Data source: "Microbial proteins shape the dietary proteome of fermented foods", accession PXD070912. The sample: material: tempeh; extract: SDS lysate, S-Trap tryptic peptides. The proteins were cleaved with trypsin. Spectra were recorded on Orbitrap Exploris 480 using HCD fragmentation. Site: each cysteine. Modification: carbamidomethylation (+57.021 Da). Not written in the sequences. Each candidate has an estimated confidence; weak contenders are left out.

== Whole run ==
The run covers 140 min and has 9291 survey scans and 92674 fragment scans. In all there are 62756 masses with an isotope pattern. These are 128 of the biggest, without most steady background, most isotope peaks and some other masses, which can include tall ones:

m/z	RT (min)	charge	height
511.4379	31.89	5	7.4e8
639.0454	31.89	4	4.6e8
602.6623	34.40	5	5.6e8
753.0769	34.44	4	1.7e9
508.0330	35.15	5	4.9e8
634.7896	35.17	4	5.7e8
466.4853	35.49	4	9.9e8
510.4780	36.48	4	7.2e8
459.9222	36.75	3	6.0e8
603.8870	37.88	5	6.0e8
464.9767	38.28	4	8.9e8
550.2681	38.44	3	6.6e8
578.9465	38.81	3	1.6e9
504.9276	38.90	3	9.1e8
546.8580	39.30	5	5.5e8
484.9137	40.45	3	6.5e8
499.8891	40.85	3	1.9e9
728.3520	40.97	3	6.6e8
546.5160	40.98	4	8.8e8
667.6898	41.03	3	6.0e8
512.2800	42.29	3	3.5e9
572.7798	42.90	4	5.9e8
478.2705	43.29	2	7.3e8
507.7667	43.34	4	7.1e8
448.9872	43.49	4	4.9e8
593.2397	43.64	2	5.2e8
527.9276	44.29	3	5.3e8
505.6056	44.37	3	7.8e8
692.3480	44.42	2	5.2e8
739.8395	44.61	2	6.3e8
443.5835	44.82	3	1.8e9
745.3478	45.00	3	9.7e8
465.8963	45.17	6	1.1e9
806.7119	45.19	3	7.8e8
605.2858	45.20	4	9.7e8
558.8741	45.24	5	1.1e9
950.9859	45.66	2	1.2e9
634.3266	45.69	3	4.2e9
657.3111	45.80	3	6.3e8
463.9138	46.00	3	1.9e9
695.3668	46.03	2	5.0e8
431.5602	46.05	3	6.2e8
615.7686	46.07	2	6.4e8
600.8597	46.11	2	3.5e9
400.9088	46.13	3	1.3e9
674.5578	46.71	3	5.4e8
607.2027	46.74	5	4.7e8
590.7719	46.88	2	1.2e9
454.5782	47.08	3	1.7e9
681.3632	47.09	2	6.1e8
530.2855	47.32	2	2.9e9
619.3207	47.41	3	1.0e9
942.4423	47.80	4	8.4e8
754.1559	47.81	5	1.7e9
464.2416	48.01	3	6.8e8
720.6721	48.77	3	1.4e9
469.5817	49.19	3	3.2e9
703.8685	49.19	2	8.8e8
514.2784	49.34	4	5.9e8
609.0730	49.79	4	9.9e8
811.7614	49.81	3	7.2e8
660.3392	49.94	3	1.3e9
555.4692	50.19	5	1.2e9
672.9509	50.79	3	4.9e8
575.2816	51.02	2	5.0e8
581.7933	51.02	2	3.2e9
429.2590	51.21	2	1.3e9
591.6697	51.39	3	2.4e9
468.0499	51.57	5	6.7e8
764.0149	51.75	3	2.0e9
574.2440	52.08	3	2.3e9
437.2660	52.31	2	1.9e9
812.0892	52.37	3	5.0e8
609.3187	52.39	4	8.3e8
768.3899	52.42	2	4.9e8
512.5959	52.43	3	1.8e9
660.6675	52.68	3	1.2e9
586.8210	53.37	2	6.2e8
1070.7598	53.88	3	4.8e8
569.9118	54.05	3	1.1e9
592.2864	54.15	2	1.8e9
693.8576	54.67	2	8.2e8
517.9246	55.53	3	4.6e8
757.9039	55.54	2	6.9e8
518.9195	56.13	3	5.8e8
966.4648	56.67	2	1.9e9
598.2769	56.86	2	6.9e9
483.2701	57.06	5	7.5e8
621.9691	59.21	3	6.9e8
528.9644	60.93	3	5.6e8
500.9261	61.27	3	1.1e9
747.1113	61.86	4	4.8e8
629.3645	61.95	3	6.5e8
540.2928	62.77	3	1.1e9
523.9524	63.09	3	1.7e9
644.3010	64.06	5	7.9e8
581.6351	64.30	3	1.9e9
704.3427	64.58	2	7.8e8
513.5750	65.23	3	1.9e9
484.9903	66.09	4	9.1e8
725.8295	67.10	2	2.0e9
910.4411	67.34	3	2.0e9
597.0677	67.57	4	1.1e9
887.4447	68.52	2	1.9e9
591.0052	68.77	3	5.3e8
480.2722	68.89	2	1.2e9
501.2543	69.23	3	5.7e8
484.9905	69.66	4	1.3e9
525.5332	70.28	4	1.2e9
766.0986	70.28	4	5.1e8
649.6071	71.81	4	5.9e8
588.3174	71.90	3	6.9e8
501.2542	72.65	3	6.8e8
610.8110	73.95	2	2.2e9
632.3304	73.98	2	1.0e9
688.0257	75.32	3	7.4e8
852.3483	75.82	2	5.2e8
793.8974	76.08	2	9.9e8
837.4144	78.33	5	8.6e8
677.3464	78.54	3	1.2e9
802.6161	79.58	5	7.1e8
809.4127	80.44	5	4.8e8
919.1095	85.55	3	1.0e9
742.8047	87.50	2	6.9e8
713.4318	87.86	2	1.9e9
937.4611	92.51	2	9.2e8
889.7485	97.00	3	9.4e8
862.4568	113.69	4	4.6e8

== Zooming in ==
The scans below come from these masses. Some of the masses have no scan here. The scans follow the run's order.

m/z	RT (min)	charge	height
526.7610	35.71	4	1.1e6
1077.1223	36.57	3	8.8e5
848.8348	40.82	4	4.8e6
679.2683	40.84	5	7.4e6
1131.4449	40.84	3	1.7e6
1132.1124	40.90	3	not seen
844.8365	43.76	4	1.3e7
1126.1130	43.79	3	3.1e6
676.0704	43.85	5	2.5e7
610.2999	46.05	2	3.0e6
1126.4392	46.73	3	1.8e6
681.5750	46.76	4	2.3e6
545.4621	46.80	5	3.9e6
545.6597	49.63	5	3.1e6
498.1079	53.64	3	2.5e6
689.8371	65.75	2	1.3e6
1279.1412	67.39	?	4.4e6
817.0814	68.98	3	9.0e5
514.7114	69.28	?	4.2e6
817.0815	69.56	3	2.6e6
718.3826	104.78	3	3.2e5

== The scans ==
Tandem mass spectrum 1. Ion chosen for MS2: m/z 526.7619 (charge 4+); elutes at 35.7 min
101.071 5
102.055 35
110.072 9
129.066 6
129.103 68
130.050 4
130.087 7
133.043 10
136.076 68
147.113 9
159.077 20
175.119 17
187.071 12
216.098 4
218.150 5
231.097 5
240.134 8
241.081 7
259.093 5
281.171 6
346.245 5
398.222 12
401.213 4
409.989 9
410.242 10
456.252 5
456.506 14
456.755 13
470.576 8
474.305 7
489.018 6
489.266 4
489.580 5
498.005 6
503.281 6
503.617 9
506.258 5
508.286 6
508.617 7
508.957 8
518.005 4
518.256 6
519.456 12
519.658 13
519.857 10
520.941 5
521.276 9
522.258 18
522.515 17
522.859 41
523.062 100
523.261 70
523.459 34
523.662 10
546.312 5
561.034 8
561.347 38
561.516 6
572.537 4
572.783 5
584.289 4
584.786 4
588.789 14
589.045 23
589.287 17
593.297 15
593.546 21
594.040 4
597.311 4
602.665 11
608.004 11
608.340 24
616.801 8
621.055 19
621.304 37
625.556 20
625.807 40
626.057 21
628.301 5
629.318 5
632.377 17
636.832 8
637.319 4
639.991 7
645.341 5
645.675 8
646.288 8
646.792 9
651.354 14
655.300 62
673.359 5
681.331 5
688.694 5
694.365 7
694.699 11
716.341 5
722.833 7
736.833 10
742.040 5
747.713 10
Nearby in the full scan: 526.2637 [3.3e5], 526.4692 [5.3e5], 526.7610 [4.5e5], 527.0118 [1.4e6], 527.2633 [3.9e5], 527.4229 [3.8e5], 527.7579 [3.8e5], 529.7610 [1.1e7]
Assigned peaks: immonium Q (101.07) | immonium E (102.06) | y1-H2O (129.10) | y1-NH3 (130.09) | immonium Y (136.08) | y1 (147.11) | a2 (159.08) | b2 (187.07) | y2 (218.15) | y5++ (281.17) | y3 (346.25) | y7++ (398.22) | b8++ (401.21) | y4 (474.31) | y18++++ (498.01) | y9++ (506.26) | prec-H2O++++ (522.26) | b11-H2O++ (588.79) | b11-H2O++ isotope (589.29) | y6 (632.38) | y17+++ (639.99) | b12-H2O++ (646.29) | b12-NH3++ (646.79) | b12++ (655.30) | b6 (673.36) | y13++ (716.34) | b13++ (736.83)
Best match: DATKEKAGEYTDYASQKAK - 99%

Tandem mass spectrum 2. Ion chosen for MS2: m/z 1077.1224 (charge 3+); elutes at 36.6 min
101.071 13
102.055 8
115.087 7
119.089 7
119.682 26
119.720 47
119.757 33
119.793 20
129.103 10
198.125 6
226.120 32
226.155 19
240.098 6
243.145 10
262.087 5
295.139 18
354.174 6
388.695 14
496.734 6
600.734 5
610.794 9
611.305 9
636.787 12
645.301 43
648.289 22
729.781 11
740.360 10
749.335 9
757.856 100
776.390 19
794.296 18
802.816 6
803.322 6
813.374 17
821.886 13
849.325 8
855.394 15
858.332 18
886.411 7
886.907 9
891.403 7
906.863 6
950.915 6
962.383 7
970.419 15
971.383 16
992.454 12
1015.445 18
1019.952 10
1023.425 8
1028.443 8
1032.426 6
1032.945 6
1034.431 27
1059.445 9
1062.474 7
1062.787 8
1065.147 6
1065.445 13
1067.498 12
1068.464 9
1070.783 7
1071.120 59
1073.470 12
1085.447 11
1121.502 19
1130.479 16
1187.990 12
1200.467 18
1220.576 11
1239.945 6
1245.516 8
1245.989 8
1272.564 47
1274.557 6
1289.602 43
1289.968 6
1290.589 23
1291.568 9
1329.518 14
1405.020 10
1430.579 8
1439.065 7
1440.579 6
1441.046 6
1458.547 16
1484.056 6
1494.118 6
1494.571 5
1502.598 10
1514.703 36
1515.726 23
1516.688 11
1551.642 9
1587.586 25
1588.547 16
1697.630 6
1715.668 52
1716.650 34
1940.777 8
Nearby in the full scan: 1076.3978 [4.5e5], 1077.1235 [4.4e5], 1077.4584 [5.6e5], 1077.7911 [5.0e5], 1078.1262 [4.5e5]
Assigned peaks: no assignments
Best match: no reliable match

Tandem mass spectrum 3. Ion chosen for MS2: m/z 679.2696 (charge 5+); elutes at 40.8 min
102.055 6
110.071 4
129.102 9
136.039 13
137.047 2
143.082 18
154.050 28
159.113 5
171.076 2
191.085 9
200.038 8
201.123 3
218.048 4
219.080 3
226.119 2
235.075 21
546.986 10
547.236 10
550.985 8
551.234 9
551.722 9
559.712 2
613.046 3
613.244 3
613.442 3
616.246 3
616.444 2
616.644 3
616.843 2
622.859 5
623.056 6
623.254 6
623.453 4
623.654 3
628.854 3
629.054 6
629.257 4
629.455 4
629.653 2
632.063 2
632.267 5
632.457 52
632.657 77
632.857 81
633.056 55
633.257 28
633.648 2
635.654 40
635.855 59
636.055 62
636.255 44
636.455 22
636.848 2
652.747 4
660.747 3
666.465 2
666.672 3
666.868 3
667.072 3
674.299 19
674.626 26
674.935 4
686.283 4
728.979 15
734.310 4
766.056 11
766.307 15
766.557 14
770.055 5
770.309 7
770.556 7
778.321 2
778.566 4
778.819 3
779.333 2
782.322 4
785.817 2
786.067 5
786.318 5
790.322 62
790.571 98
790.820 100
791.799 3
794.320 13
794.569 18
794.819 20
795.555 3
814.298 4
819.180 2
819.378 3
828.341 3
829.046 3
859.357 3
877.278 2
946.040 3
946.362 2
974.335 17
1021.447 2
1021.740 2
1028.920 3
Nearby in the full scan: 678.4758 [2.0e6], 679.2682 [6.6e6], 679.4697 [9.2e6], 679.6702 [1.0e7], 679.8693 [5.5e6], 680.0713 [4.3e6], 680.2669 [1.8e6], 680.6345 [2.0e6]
Assigned peaks: immonium E (102.06) | immonium H (110.07) | b2-CH4SO (171.08) | b2 (235.08) | y8++ (551.72) | y24^5 (613.05) | y24^5 isotope (613.24) | y24^5 2nd isotope (613.44) | y25^5 (632.46) | y25^5 isotope (632.66) | y25^5 2nd isotope (632.86) | y25^5 3rd isotope (633.06) | y10++ (652.75) | y17+++ (728.98) | y6 (814.30) | y22+++ (946.04)
Best match: SM(ox)PPQCSCEDIRLNSCHSDCKSCMCTR - 55% or another sequence or form - 45%

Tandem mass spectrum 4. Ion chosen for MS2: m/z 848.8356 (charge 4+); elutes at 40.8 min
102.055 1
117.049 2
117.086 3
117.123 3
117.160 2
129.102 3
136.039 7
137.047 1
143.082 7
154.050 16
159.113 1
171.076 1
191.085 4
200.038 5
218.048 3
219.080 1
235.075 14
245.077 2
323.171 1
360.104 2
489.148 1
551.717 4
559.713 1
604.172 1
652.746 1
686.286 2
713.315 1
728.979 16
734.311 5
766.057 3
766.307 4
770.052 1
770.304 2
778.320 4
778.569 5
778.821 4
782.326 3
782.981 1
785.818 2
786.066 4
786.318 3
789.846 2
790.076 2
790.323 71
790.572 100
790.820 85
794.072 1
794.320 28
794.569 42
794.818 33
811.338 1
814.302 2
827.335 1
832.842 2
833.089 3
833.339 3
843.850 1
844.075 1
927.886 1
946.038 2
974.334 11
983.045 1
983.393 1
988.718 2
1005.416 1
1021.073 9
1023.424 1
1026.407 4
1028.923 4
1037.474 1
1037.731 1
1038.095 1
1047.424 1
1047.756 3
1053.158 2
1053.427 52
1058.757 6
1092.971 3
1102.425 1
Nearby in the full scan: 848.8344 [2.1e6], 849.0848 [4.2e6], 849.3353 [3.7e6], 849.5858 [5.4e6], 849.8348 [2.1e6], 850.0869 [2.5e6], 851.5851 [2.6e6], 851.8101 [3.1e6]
Assigned peaks: immonium E (102.06) | b2-CH4SO (171.08) | b2 (235.08) | y8++ (551.72) | y10++ (652.75) | y17+++ (728.98) | y24++++ (766.06) | y24++++ isotope (766.31) | y25++++ (790.32) | y25++++ isotope (790.57) | y25++++ 2nd isotope (790.82) | y6 (814.30) | b14-H2O++ (843.85) | y22+++ (946.04) | y23+++ (988.72) | y24+++ (1021.07) | y25+++ (1053.43) | y17++ (1092.97) | y8 (1102.43)
Best match: SM(ox)PPQCSCEDIRLNSCHSDCKSCMCTR - 90%

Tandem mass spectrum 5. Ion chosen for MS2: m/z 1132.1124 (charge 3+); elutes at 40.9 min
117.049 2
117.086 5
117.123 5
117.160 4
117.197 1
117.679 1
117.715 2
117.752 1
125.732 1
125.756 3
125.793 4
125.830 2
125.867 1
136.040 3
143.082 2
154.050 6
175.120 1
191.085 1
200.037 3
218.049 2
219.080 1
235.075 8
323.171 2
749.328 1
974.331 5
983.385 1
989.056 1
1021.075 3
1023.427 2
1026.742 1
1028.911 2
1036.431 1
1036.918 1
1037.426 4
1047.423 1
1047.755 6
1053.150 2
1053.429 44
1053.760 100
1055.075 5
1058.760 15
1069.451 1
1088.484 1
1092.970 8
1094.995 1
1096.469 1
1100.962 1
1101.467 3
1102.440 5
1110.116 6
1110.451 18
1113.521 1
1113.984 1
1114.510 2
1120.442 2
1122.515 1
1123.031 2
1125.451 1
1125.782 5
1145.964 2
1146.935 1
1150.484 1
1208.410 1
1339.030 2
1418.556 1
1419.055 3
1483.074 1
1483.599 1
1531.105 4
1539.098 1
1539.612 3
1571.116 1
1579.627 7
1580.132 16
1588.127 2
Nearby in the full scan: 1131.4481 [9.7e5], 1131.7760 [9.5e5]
Assigned peaks: y1 (175.12) | b2 (235.08) | y24+++ (1021.08) | y16++ (1036.43) | y25+++ (1053.43) | y25+++ isotope (1053.76) | y17++ (1092.97) | y8 (1102.44) | prec-CH4SO+++ (1110.12) | prec-CH4SO+++ isotope (1110.45) | prec-H2O+++ (1125.45) | prec-NH3+++ (1125.78) | b19++ (1145.96) | y18++ (1150.48) | b10 (1208.41) | y22++ (1418.56) | y22++ isotope (1419.06) | y24++ (1531.11) | y25-NH3++ (1571.12) | y25++ (1579.63) | y25++ isotope (1580.13)
Best match: SM(ox)PPQCSCEDIRLNSCHSDCKSCMCTR via the M+2 peak - 90%

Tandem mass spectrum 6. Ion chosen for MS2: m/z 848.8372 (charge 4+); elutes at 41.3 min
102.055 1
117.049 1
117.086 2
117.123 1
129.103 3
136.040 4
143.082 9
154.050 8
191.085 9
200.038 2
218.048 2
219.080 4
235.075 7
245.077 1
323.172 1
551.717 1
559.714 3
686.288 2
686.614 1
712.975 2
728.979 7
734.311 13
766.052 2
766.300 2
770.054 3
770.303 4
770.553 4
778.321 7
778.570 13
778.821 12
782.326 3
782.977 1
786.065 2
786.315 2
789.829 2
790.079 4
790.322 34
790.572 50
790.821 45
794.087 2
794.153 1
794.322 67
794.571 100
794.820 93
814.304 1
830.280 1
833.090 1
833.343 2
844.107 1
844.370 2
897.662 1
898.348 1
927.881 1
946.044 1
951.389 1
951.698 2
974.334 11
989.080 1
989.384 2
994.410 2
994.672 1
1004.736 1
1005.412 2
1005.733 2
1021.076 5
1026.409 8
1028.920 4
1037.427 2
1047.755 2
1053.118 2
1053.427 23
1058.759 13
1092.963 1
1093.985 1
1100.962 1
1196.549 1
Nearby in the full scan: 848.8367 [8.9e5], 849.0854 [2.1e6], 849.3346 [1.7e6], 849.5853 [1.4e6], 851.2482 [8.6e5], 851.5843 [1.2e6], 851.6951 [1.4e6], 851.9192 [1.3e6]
The same precursor as scan 4 and at about the same time. Recurring here: scan 4's y8++, y17++, y17+++, y22+++, y24+++, y24++++, y25+++ and y25++++.
Assigned peaks: immonium E (102.06) | b2 (235.08) | y8++ (551.72) | y17+++ (728.98) | y24++++ (766.05) | y24++++ isotope (766.30) | y25++++ (790.32) | y25++++ isotope (790.57) | y25++++ 2nd isotope (790.82) | y6 (814.30) | y22+++ (946.04) | y24+++ (1021.08) | y25+++ (1053.43) | y17++ (1092.96)
Best match: SM(ox)PPQCSCEDIRLNSCHSDCKSCMCTR - 55% or another sequence or form - 45%

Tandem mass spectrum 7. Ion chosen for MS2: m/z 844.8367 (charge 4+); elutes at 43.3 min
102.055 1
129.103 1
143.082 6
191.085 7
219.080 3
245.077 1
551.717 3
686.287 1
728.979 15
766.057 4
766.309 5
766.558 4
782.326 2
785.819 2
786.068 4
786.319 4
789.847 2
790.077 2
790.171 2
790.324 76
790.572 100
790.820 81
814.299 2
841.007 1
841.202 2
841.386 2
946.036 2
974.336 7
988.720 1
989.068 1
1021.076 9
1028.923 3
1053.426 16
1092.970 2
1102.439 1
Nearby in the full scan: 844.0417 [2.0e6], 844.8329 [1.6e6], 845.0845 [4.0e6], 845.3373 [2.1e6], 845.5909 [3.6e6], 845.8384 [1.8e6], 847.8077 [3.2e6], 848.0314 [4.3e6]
Relative to scan 4, this peptide measures about 16.00 Da lighter. Recurring here: scan 4's y17++, y17+++, y22+++, y23+++, y24+++, y24++++, y25+++ and y25++++. Moved by the same mass: that scan's b2 to 219.08.
Assigned peaks: immonium E (102.06) | a2 (191.09) | b2 (219.08) | y8++ (551.72) | y17+++ (728.98) | y24++++ (766.06) | y24++++ isotope (766.31) | y24++++ 2nd isotope (766.56) | y25++++ (790.32) | y25++++ isotope (790.57) | y25++++ 2nd isotope (790.82) | y6 (814.30) | y22+++ (946.04) | y23+++ (988.72) | y24+++ (1021.08) | y25+++ (1053.43) | y17++ (1092.97) | y8 (1102.44)
Best match: SMPPQCSCEDIRLNSCHSDCKSCMCTR - 90%

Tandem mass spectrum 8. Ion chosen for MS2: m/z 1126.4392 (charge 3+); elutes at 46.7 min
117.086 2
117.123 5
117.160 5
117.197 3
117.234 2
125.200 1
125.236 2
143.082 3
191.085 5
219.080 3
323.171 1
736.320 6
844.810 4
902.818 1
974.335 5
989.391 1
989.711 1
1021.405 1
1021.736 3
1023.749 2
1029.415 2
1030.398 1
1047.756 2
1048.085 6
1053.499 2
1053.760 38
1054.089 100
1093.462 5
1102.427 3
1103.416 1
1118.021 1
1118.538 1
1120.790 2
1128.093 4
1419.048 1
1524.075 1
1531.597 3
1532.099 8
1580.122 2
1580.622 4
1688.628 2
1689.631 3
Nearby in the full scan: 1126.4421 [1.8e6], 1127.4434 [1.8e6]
Against scan 7, the neutral mass is about 0.98 Da heavier. The peaks in common include that scan's b2 and y8. Moved by the same mass, divided by the ion's charge: scan 7's y17++ to 1093.46, y24+++ to 1021.41.
Assigned peaks: a2 (191.09) | b2 (219.08) | y13++ (844.81) | y24+++ (1021.41) | y24+++ isotope (1021.74) | y17++ (1093.46) | y8 (1102.43) | y22++ (1419.05) | y24++ (1531.60) | y24++ isotope (1532.10) | y25++ (1580.12) | y25++ isotope (1580.62) | y13 (1688.63) | y13 isotope (1689.63)
Best match: SMPPQCSCEDIRLN(deam)SCHSDCKSCMCTR - 55% or another sequence or form - 45%

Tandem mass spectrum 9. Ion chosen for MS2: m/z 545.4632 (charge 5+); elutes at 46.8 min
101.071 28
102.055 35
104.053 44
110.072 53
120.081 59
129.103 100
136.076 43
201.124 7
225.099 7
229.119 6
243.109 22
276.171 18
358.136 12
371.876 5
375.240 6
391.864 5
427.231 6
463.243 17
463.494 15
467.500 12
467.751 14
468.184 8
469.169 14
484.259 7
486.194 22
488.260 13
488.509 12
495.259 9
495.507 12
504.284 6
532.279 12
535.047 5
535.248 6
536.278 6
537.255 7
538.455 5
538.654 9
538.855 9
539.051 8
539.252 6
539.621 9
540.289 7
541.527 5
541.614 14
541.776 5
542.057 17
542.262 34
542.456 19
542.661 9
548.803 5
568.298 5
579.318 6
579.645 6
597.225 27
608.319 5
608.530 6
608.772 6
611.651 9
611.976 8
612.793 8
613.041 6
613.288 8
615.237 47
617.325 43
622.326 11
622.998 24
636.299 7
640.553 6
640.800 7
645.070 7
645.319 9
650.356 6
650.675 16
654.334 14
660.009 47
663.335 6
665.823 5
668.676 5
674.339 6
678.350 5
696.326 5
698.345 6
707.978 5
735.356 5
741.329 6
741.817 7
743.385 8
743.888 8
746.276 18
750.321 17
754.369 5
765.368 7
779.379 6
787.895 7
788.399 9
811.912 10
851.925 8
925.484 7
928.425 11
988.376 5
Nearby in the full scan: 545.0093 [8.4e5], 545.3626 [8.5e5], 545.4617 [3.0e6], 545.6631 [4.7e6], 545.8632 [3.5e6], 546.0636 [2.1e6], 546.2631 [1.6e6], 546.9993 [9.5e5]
Assigned peaks: immonium Q (101.07) | immonium E (102.06) | immonium M (104.05) | immonium H (110.07) | immonium F (120.08) | internal VE-CO (201.12) | y2-H2O (225.10) | internal VE (229.12) | y2 (243.11) | b2 (276.17) | y3 (358.14) | b3 (375.24) | y4-H2O (468.18) | y4-NH3 (469.17) | y4 (486.19) | b4 (504.28) | b9-NH3++ (540.29) | b14+++ (541.61) | prec-NH3^5 (542.06) | prec-NH3^5 isotope (542.26) | b9++ (548.80) | y5-H2O (597.23) | y5 (615.24) | b16+++ (617.33) | b17+++ (660.01) | b13++ (743.39) | b13++ isotope (743.89) | y6 (746.28) | y13++ (750.32) | b14++ (811.91) | b16++ (925.48) | y8 (988.38)
Best match: FKVEVHKNNQGGFHLNQMEQDHS - 99%

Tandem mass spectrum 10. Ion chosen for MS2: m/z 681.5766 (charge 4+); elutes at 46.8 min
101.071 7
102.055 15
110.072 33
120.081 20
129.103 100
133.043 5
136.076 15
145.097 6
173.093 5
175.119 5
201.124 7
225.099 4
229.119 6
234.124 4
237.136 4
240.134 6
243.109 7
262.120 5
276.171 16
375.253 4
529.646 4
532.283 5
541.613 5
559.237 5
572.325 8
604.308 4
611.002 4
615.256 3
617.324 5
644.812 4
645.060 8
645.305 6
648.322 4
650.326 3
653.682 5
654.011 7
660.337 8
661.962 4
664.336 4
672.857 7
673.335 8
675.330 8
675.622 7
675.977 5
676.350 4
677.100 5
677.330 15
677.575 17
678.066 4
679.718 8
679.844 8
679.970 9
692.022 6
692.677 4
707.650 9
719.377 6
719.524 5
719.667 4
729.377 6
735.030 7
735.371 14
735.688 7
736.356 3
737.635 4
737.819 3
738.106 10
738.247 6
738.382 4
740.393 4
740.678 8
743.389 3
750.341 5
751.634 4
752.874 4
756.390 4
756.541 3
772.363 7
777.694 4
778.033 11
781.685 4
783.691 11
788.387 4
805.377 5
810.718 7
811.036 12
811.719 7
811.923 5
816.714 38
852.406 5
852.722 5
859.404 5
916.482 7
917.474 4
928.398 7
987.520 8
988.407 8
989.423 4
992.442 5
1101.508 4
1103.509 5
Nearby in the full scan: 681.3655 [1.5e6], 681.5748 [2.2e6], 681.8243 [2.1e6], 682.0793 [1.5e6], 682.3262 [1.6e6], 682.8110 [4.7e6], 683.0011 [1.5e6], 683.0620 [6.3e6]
Same neutral mass as scan 9, in a different charge state and at about the same time. The peaks in common include scan 9's b2, b13++, b14++, b14+++, b16+++ and y2.
Assigned peaks: immonium Q (101.07) | immonium E (102.06) | immonium H (110.07) | immonium F (120.08) | y2-H2O (225.10) | y2 (243.11) | internal GGF (262.12) | b2 (276.17) | b14+++ (541.61) | b10-NH3++ (604.31) | b16+++ (617.32) | y22++++ (644.81) | y22++++ isotope (645.06) | y22++++ 2nd isotope (645.31) | y17+++ (661.96) | prec-NH3++++ (677.33) | prec-NH3++++ isotope (677.58) | y18+++ (707.65) | y19+++ (740.68) | b13++ (743.39) | y20+++ (783.69) | b14++ (811.92) | y21+++ (816.71) | y22+++ (859.40) | b16-H2O++ (916.48) | y16++ (928.40) | y17++ (992.44) | y19-H2O++ (1101.51)
Best match: FKVEVHKNNQGGFHLNQMEQDHS - 99%

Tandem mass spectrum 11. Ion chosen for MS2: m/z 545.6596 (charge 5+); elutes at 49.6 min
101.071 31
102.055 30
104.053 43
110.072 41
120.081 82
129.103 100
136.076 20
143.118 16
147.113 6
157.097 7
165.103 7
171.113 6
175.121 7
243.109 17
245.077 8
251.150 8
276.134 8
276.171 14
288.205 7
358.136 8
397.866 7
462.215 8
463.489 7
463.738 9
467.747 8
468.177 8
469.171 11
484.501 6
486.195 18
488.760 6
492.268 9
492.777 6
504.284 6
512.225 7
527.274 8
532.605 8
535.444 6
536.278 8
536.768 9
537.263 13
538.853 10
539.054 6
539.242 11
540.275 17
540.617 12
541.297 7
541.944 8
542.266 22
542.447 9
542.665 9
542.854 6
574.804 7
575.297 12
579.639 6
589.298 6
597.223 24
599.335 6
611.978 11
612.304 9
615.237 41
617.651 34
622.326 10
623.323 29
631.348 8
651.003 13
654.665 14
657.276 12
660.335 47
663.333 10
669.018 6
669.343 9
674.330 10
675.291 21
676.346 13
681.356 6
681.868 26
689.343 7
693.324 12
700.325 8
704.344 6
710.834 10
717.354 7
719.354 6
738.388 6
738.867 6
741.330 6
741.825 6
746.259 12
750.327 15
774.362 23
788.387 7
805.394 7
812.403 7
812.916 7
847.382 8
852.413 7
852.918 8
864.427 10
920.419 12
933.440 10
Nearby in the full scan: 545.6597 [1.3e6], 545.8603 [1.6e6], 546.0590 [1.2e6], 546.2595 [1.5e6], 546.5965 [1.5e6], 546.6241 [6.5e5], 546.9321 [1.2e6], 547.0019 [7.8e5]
Compared with scan 9, the neutral mass is about 0.98 Da heavier. The peaks in common include that scan's b2, b4, y2, y3, y4, y5 and y13++. Shifted by that mass, divided by the ion's charge: that scan's b14++ to 812.40, b14+++ to 541.94, b16+++ to 617.65, b17+++ to 660.34.
Assigned peaks: immonium Q (101.07) | immonium E (102.06) | immonium M (104.05) | immonium H (110.07) | immonium F (120.08) | y2 (243.11) | b2 (276.17) | y3 (358.14) | y4-H2O (468.18) | y4-NH3 (469.17) | y4 (486.20) | b8++ (492.27) | b4 (504.28) | b9-H2O++ (540.28) | b14+++ (541.94) | b15+++ (579.64) | y5-H2O (597.22) | y5 (615.24) | b16+++ (617.65) | b17+++ (660.34) | y13++ (750.33) | b14++ (812.40)
Best match: FKVEVHKN(deam)NQGGFHLNQMEQDHS - 65% or FKVEVHKNN(deam)QGGFHLNQMEQDHS - 15% or FKVEVHKNNQ(deam)GGFHLNQMEQDHS - 5%
The site of the modification is ambiguous.

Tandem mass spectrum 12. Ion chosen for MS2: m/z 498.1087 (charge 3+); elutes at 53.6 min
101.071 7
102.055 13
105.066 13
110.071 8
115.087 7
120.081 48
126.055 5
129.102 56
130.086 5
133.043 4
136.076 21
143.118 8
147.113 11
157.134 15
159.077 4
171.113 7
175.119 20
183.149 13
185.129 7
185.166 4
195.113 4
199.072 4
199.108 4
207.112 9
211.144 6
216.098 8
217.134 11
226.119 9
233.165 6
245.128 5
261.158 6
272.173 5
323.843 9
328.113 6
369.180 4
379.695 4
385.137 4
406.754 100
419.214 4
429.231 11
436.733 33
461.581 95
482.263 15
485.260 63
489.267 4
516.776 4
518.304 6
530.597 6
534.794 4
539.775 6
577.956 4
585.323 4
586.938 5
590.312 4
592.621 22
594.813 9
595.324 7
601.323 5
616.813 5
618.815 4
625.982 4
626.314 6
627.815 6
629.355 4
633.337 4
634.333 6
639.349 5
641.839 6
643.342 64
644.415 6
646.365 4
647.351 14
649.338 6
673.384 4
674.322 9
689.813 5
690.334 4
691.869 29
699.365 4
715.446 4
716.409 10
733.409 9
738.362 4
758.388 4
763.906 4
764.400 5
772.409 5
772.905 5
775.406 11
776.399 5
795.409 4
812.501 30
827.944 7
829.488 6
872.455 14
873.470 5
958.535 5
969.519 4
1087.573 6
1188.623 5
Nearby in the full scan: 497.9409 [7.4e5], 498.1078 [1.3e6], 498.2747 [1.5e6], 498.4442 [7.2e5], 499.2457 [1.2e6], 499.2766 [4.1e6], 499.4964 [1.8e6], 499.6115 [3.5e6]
Assigned peaks: no assignments
Best match: unassigned

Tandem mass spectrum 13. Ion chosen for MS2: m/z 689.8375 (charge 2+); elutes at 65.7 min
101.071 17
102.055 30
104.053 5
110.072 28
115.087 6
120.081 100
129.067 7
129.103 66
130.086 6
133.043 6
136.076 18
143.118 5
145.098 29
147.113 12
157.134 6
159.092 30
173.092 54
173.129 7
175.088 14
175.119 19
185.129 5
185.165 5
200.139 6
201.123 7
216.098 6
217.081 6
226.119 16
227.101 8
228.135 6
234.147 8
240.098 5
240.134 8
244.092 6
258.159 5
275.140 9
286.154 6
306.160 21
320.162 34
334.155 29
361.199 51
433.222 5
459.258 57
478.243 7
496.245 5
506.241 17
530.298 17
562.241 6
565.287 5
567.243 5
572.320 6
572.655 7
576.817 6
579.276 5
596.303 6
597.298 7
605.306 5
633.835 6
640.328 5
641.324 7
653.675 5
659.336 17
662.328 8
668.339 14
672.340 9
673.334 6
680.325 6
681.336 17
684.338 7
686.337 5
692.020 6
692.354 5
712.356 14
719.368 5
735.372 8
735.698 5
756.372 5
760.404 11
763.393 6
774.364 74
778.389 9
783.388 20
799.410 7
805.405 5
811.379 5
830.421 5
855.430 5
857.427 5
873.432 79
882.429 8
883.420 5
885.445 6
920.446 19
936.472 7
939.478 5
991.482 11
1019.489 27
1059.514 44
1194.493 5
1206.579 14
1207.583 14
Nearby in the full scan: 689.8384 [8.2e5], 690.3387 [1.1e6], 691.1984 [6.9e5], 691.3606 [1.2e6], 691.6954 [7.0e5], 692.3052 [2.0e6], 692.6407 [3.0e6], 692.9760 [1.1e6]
Assigned peaks: immonium Q (101.07) | immonium E (102.06) | immonium F (120.08) | y1-H2O (129.10) | y1-NH3 (130.09) | a2 (145.10) | y1 (147.11) | immonium W (159.09) | b2 (173.09) | internal QS (216.10) | internal PQ (226.12) | y2 (234.15) | internal WV-CO (258.16) | internal WV (286.15) | internal FW-CO (306.16) | b3 (320.16) | internal FW (334.16) | internal FWV (433.22) | y4 (459.26) | a4 (478.24) | b4 (506.24) | y5 (530.30) | b5 (605.31) | y6-H2O (641.32) | y6 (659.34) | y7 (774.36) | y8-H2O (855.43) | y8 (873.43) | y9 (1059.51) | y10 (1206.58) | y10 isotope (1207.58)
Best match: TAFWVDEAPQSK - 99%

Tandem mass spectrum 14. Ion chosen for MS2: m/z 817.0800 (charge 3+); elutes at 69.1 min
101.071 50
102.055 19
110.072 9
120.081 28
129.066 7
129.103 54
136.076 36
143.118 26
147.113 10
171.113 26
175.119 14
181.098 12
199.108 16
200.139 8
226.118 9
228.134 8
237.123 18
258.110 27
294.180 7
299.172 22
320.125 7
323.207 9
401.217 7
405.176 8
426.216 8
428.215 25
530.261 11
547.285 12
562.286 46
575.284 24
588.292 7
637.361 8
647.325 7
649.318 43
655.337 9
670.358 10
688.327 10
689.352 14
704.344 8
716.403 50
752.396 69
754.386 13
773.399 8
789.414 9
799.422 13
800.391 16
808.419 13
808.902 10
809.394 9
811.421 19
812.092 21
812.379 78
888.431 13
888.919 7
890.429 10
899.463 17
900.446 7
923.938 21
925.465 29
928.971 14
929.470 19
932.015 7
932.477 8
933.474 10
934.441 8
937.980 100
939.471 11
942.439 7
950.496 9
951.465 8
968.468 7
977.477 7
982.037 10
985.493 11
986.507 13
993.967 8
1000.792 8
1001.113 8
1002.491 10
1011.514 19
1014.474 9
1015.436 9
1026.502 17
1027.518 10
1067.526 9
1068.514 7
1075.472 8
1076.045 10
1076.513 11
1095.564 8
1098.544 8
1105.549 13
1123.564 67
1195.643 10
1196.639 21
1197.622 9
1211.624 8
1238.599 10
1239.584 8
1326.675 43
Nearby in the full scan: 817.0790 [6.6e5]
Assigned peaks: immonium Q (101.07) | immonium E (102.06) | immonium F (120.08) | y1-H2O (129.10) | immonium Y (136.08) | a2 (143.12) | y1 (147.11) | b2 (171.11) | internal PT-H2O (181.10) | internal PT (199.11) | internal NL-CO (200.14) | internal NL (228.13) | internal QE (258.11) | b3 (299.17) | internal PPK (323.21) | internal QEF (405.18) | b4 (428.22) | a5 (547.29) | y10++ (562.29) | b5 (575.28) | y6 (649.32) | y7 (812.38) | y8 (925.47) | y17-H2O++ (928.97) | b17++ (929.47) | y17++ (937.98) | y18++ (1011.51) | y19-NH3++ (1067.53) | y19++ (1076.05) | y10-H2O (1105.55) | y10 (1123.56) | y11 (1238.60) | b12 (1326.68)
Best match: GLQEFPPKSNLDPTIYGEQTSK - 99%

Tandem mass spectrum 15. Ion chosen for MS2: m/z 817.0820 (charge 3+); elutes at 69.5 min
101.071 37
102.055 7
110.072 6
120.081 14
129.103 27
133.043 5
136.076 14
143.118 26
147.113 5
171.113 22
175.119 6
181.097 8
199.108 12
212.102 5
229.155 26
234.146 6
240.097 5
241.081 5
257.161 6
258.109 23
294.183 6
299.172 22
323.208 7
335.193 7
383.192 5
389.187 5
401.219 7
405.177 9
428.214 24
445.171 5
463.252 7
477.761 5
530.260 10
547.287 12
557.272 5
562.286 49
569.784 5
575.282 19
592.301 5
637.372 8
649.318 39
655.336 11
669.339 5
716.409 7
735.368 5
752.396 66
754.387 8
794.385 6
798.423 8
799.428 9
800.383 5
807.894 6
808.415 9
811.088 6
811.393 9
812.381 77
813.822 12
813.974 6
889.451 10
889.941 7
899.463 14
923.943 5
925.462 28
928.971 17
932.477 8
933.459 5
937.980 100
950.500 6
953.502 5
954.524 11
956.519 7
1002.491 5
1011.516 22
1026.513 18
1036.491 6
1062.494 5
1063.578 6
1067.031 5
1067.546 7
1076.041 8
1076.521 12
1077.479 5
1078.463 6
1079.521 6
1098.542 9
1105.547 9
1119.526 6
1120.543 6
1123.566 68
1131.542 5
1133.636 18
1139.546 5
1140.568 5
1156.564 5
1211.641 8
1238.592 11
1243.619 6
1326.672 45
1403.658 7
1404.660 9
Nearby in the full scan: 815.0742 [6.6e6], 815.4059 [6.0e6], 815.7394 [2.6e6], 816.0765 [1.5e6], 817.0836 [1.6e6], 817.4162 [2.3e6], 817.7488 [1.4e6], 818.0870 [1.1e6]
The same precursor as scan 14 and at about the same time. Recurring here: scan 14's y7, y8, y10, y10++, y11, y17++, y18++ and y19++.
Assigned peaks: immonium Q (101.07) | immonium E (102.06) | immonium F (120.08) | y1-H2O (129.10) | immonium Y (136.08) | a2 (143.12) | y1 (147.11) | b2 (171.11) | internal PT-H2O (181.10) | internal PT (199.11) | y2 (234.15) | internal QE-H2O (240.10) | internal QE (258.11) | b3 (299.17) | internal PPK (323.21) | y3 (335.19) | internal QEF (405.18) | b4 (428.21) | y4 (463.25) | a5 (547.29) | b5-H2O (557.27) | y10++ (562.29) | b5 (575.28) | y5 (592.30) | internal PPKSNL (637.37) | y6 (649.32) | y7 (812.38) | y16++ (889.45) | y8 (925.46) | y17-H2O++ (928.97) | y17++ (937.98) | y18++ (1011.52) | y9 (1026.51) | y19-H2O++ (1067.03) | y19++ (1076.04) | y10-H2O (1105.55) | y10 (1123.57) | y20-NH3++ (1131.54) | b11 (1211.64) | y11 (1238.59) | b12 (1326.67)
Best match: GLQEFPPKSNLDPTIYGEQTSK - 99%

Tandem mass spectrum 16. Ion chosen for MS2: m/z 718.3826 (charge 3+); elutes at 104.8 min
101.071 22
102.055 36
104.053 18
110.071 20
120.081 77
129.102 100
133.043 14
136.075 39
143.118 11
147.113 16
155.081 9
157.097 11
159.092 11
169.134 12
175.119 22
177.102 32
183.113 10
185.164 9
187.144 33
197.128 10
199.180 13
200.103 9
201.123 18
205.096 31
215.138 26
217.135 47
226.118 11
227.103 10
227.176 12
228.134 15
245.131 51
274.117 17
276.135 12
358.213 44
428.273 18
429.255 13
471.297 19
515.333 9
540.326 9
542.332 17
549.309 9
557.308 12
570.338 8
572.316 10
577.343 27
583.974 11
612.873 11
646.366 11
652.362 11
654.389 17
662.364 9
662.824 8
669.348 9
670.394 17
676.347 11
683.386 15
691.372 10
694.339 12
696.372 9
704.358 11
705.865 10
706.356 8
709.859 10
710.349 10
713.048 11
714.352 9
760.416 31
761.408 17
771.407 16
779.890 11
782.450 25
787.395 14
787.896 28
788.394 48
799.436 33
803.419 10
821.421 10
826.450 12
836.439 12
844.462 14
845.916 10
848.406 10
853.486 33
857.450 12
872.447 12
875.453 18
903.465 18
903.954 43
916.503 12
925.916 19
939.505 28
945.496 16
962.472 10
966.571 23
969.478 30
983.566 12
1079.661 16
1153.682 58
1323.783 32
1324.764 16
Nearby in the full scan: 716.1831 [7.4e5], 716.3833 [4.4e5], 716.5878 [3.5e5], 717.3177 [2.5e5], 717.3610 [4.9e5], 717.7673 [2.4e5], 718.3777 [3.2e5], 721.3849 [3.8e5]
Assigned peaks: immonium Q (101.07) | immonium E (102.06) | immonium M (104.05) | immonium F (120.08) | y1 (175.12) | a2 (177.10) | b2 (205.10) | b3 (276.14) | y4 (515.33) | y5 (646.37) | y12++ (696.37) | y6 (760.42) | y14++ (826.45) | y8 (916.50) | y16++ (939.51)
Best match: GFAPEFLKEAFGVNMQIVR - 90%

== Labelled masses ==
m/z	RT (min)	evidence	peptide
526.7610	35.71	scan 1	DATKEKAGEYTDYASQKAK
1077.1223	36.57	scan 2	no label
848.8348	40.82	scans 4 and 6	SM(ox)PPQCSCEDIRLNSCHSDCKSCMCTR
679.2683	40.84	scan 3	SM(ox)PPQCSCEDIRLNSCHSDCKSCMCTR (uncertain)
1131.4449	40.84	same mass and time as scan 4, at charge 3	SM(ox)PPQCSCEDIRLNSCHSDCKSCMCTR
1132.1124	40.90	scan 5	SM(ox)PPQCSCEDIRLNSCHSDCKSCMCTR via the M+2 peak
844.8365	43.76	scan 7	SMPPQCSCEDIRLNSCHSDCKSCMCTR
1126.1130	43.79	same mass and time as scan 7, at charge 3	SMPPQCSCEDIRLNSCHSDCKSCMCTR
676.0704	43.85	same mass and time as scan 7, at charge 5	SMPPQCSCEDIRLNSCHSDCKSCMCTR
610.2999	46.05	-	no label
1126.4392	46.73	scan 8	SMPPQCSCEDIRLN(deam)SCHSDCKSCMCTR (uncertain)
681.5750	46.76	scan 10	FKVEVHKNNQGGFHLNQMEQDHS
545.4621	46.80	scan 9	FKVEVHKNNQGGFHLNQMEQDHS
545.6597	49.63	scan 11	FKVEVHKN(deam)NQGGFHLNQMEQDHS (site uncertain)
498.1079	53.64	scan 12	no label
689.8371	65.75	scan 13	TAFWVDEAPQSK
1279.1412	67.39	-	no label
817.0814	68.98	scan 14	GLQEFPPKSNLDPTIYGEQTSK
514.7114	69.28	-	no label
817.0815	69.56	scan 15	GLQEFPPKSNLDPTIYGEQTSK
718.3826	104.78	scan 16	GFAPEFLKEAFGVNMQIVR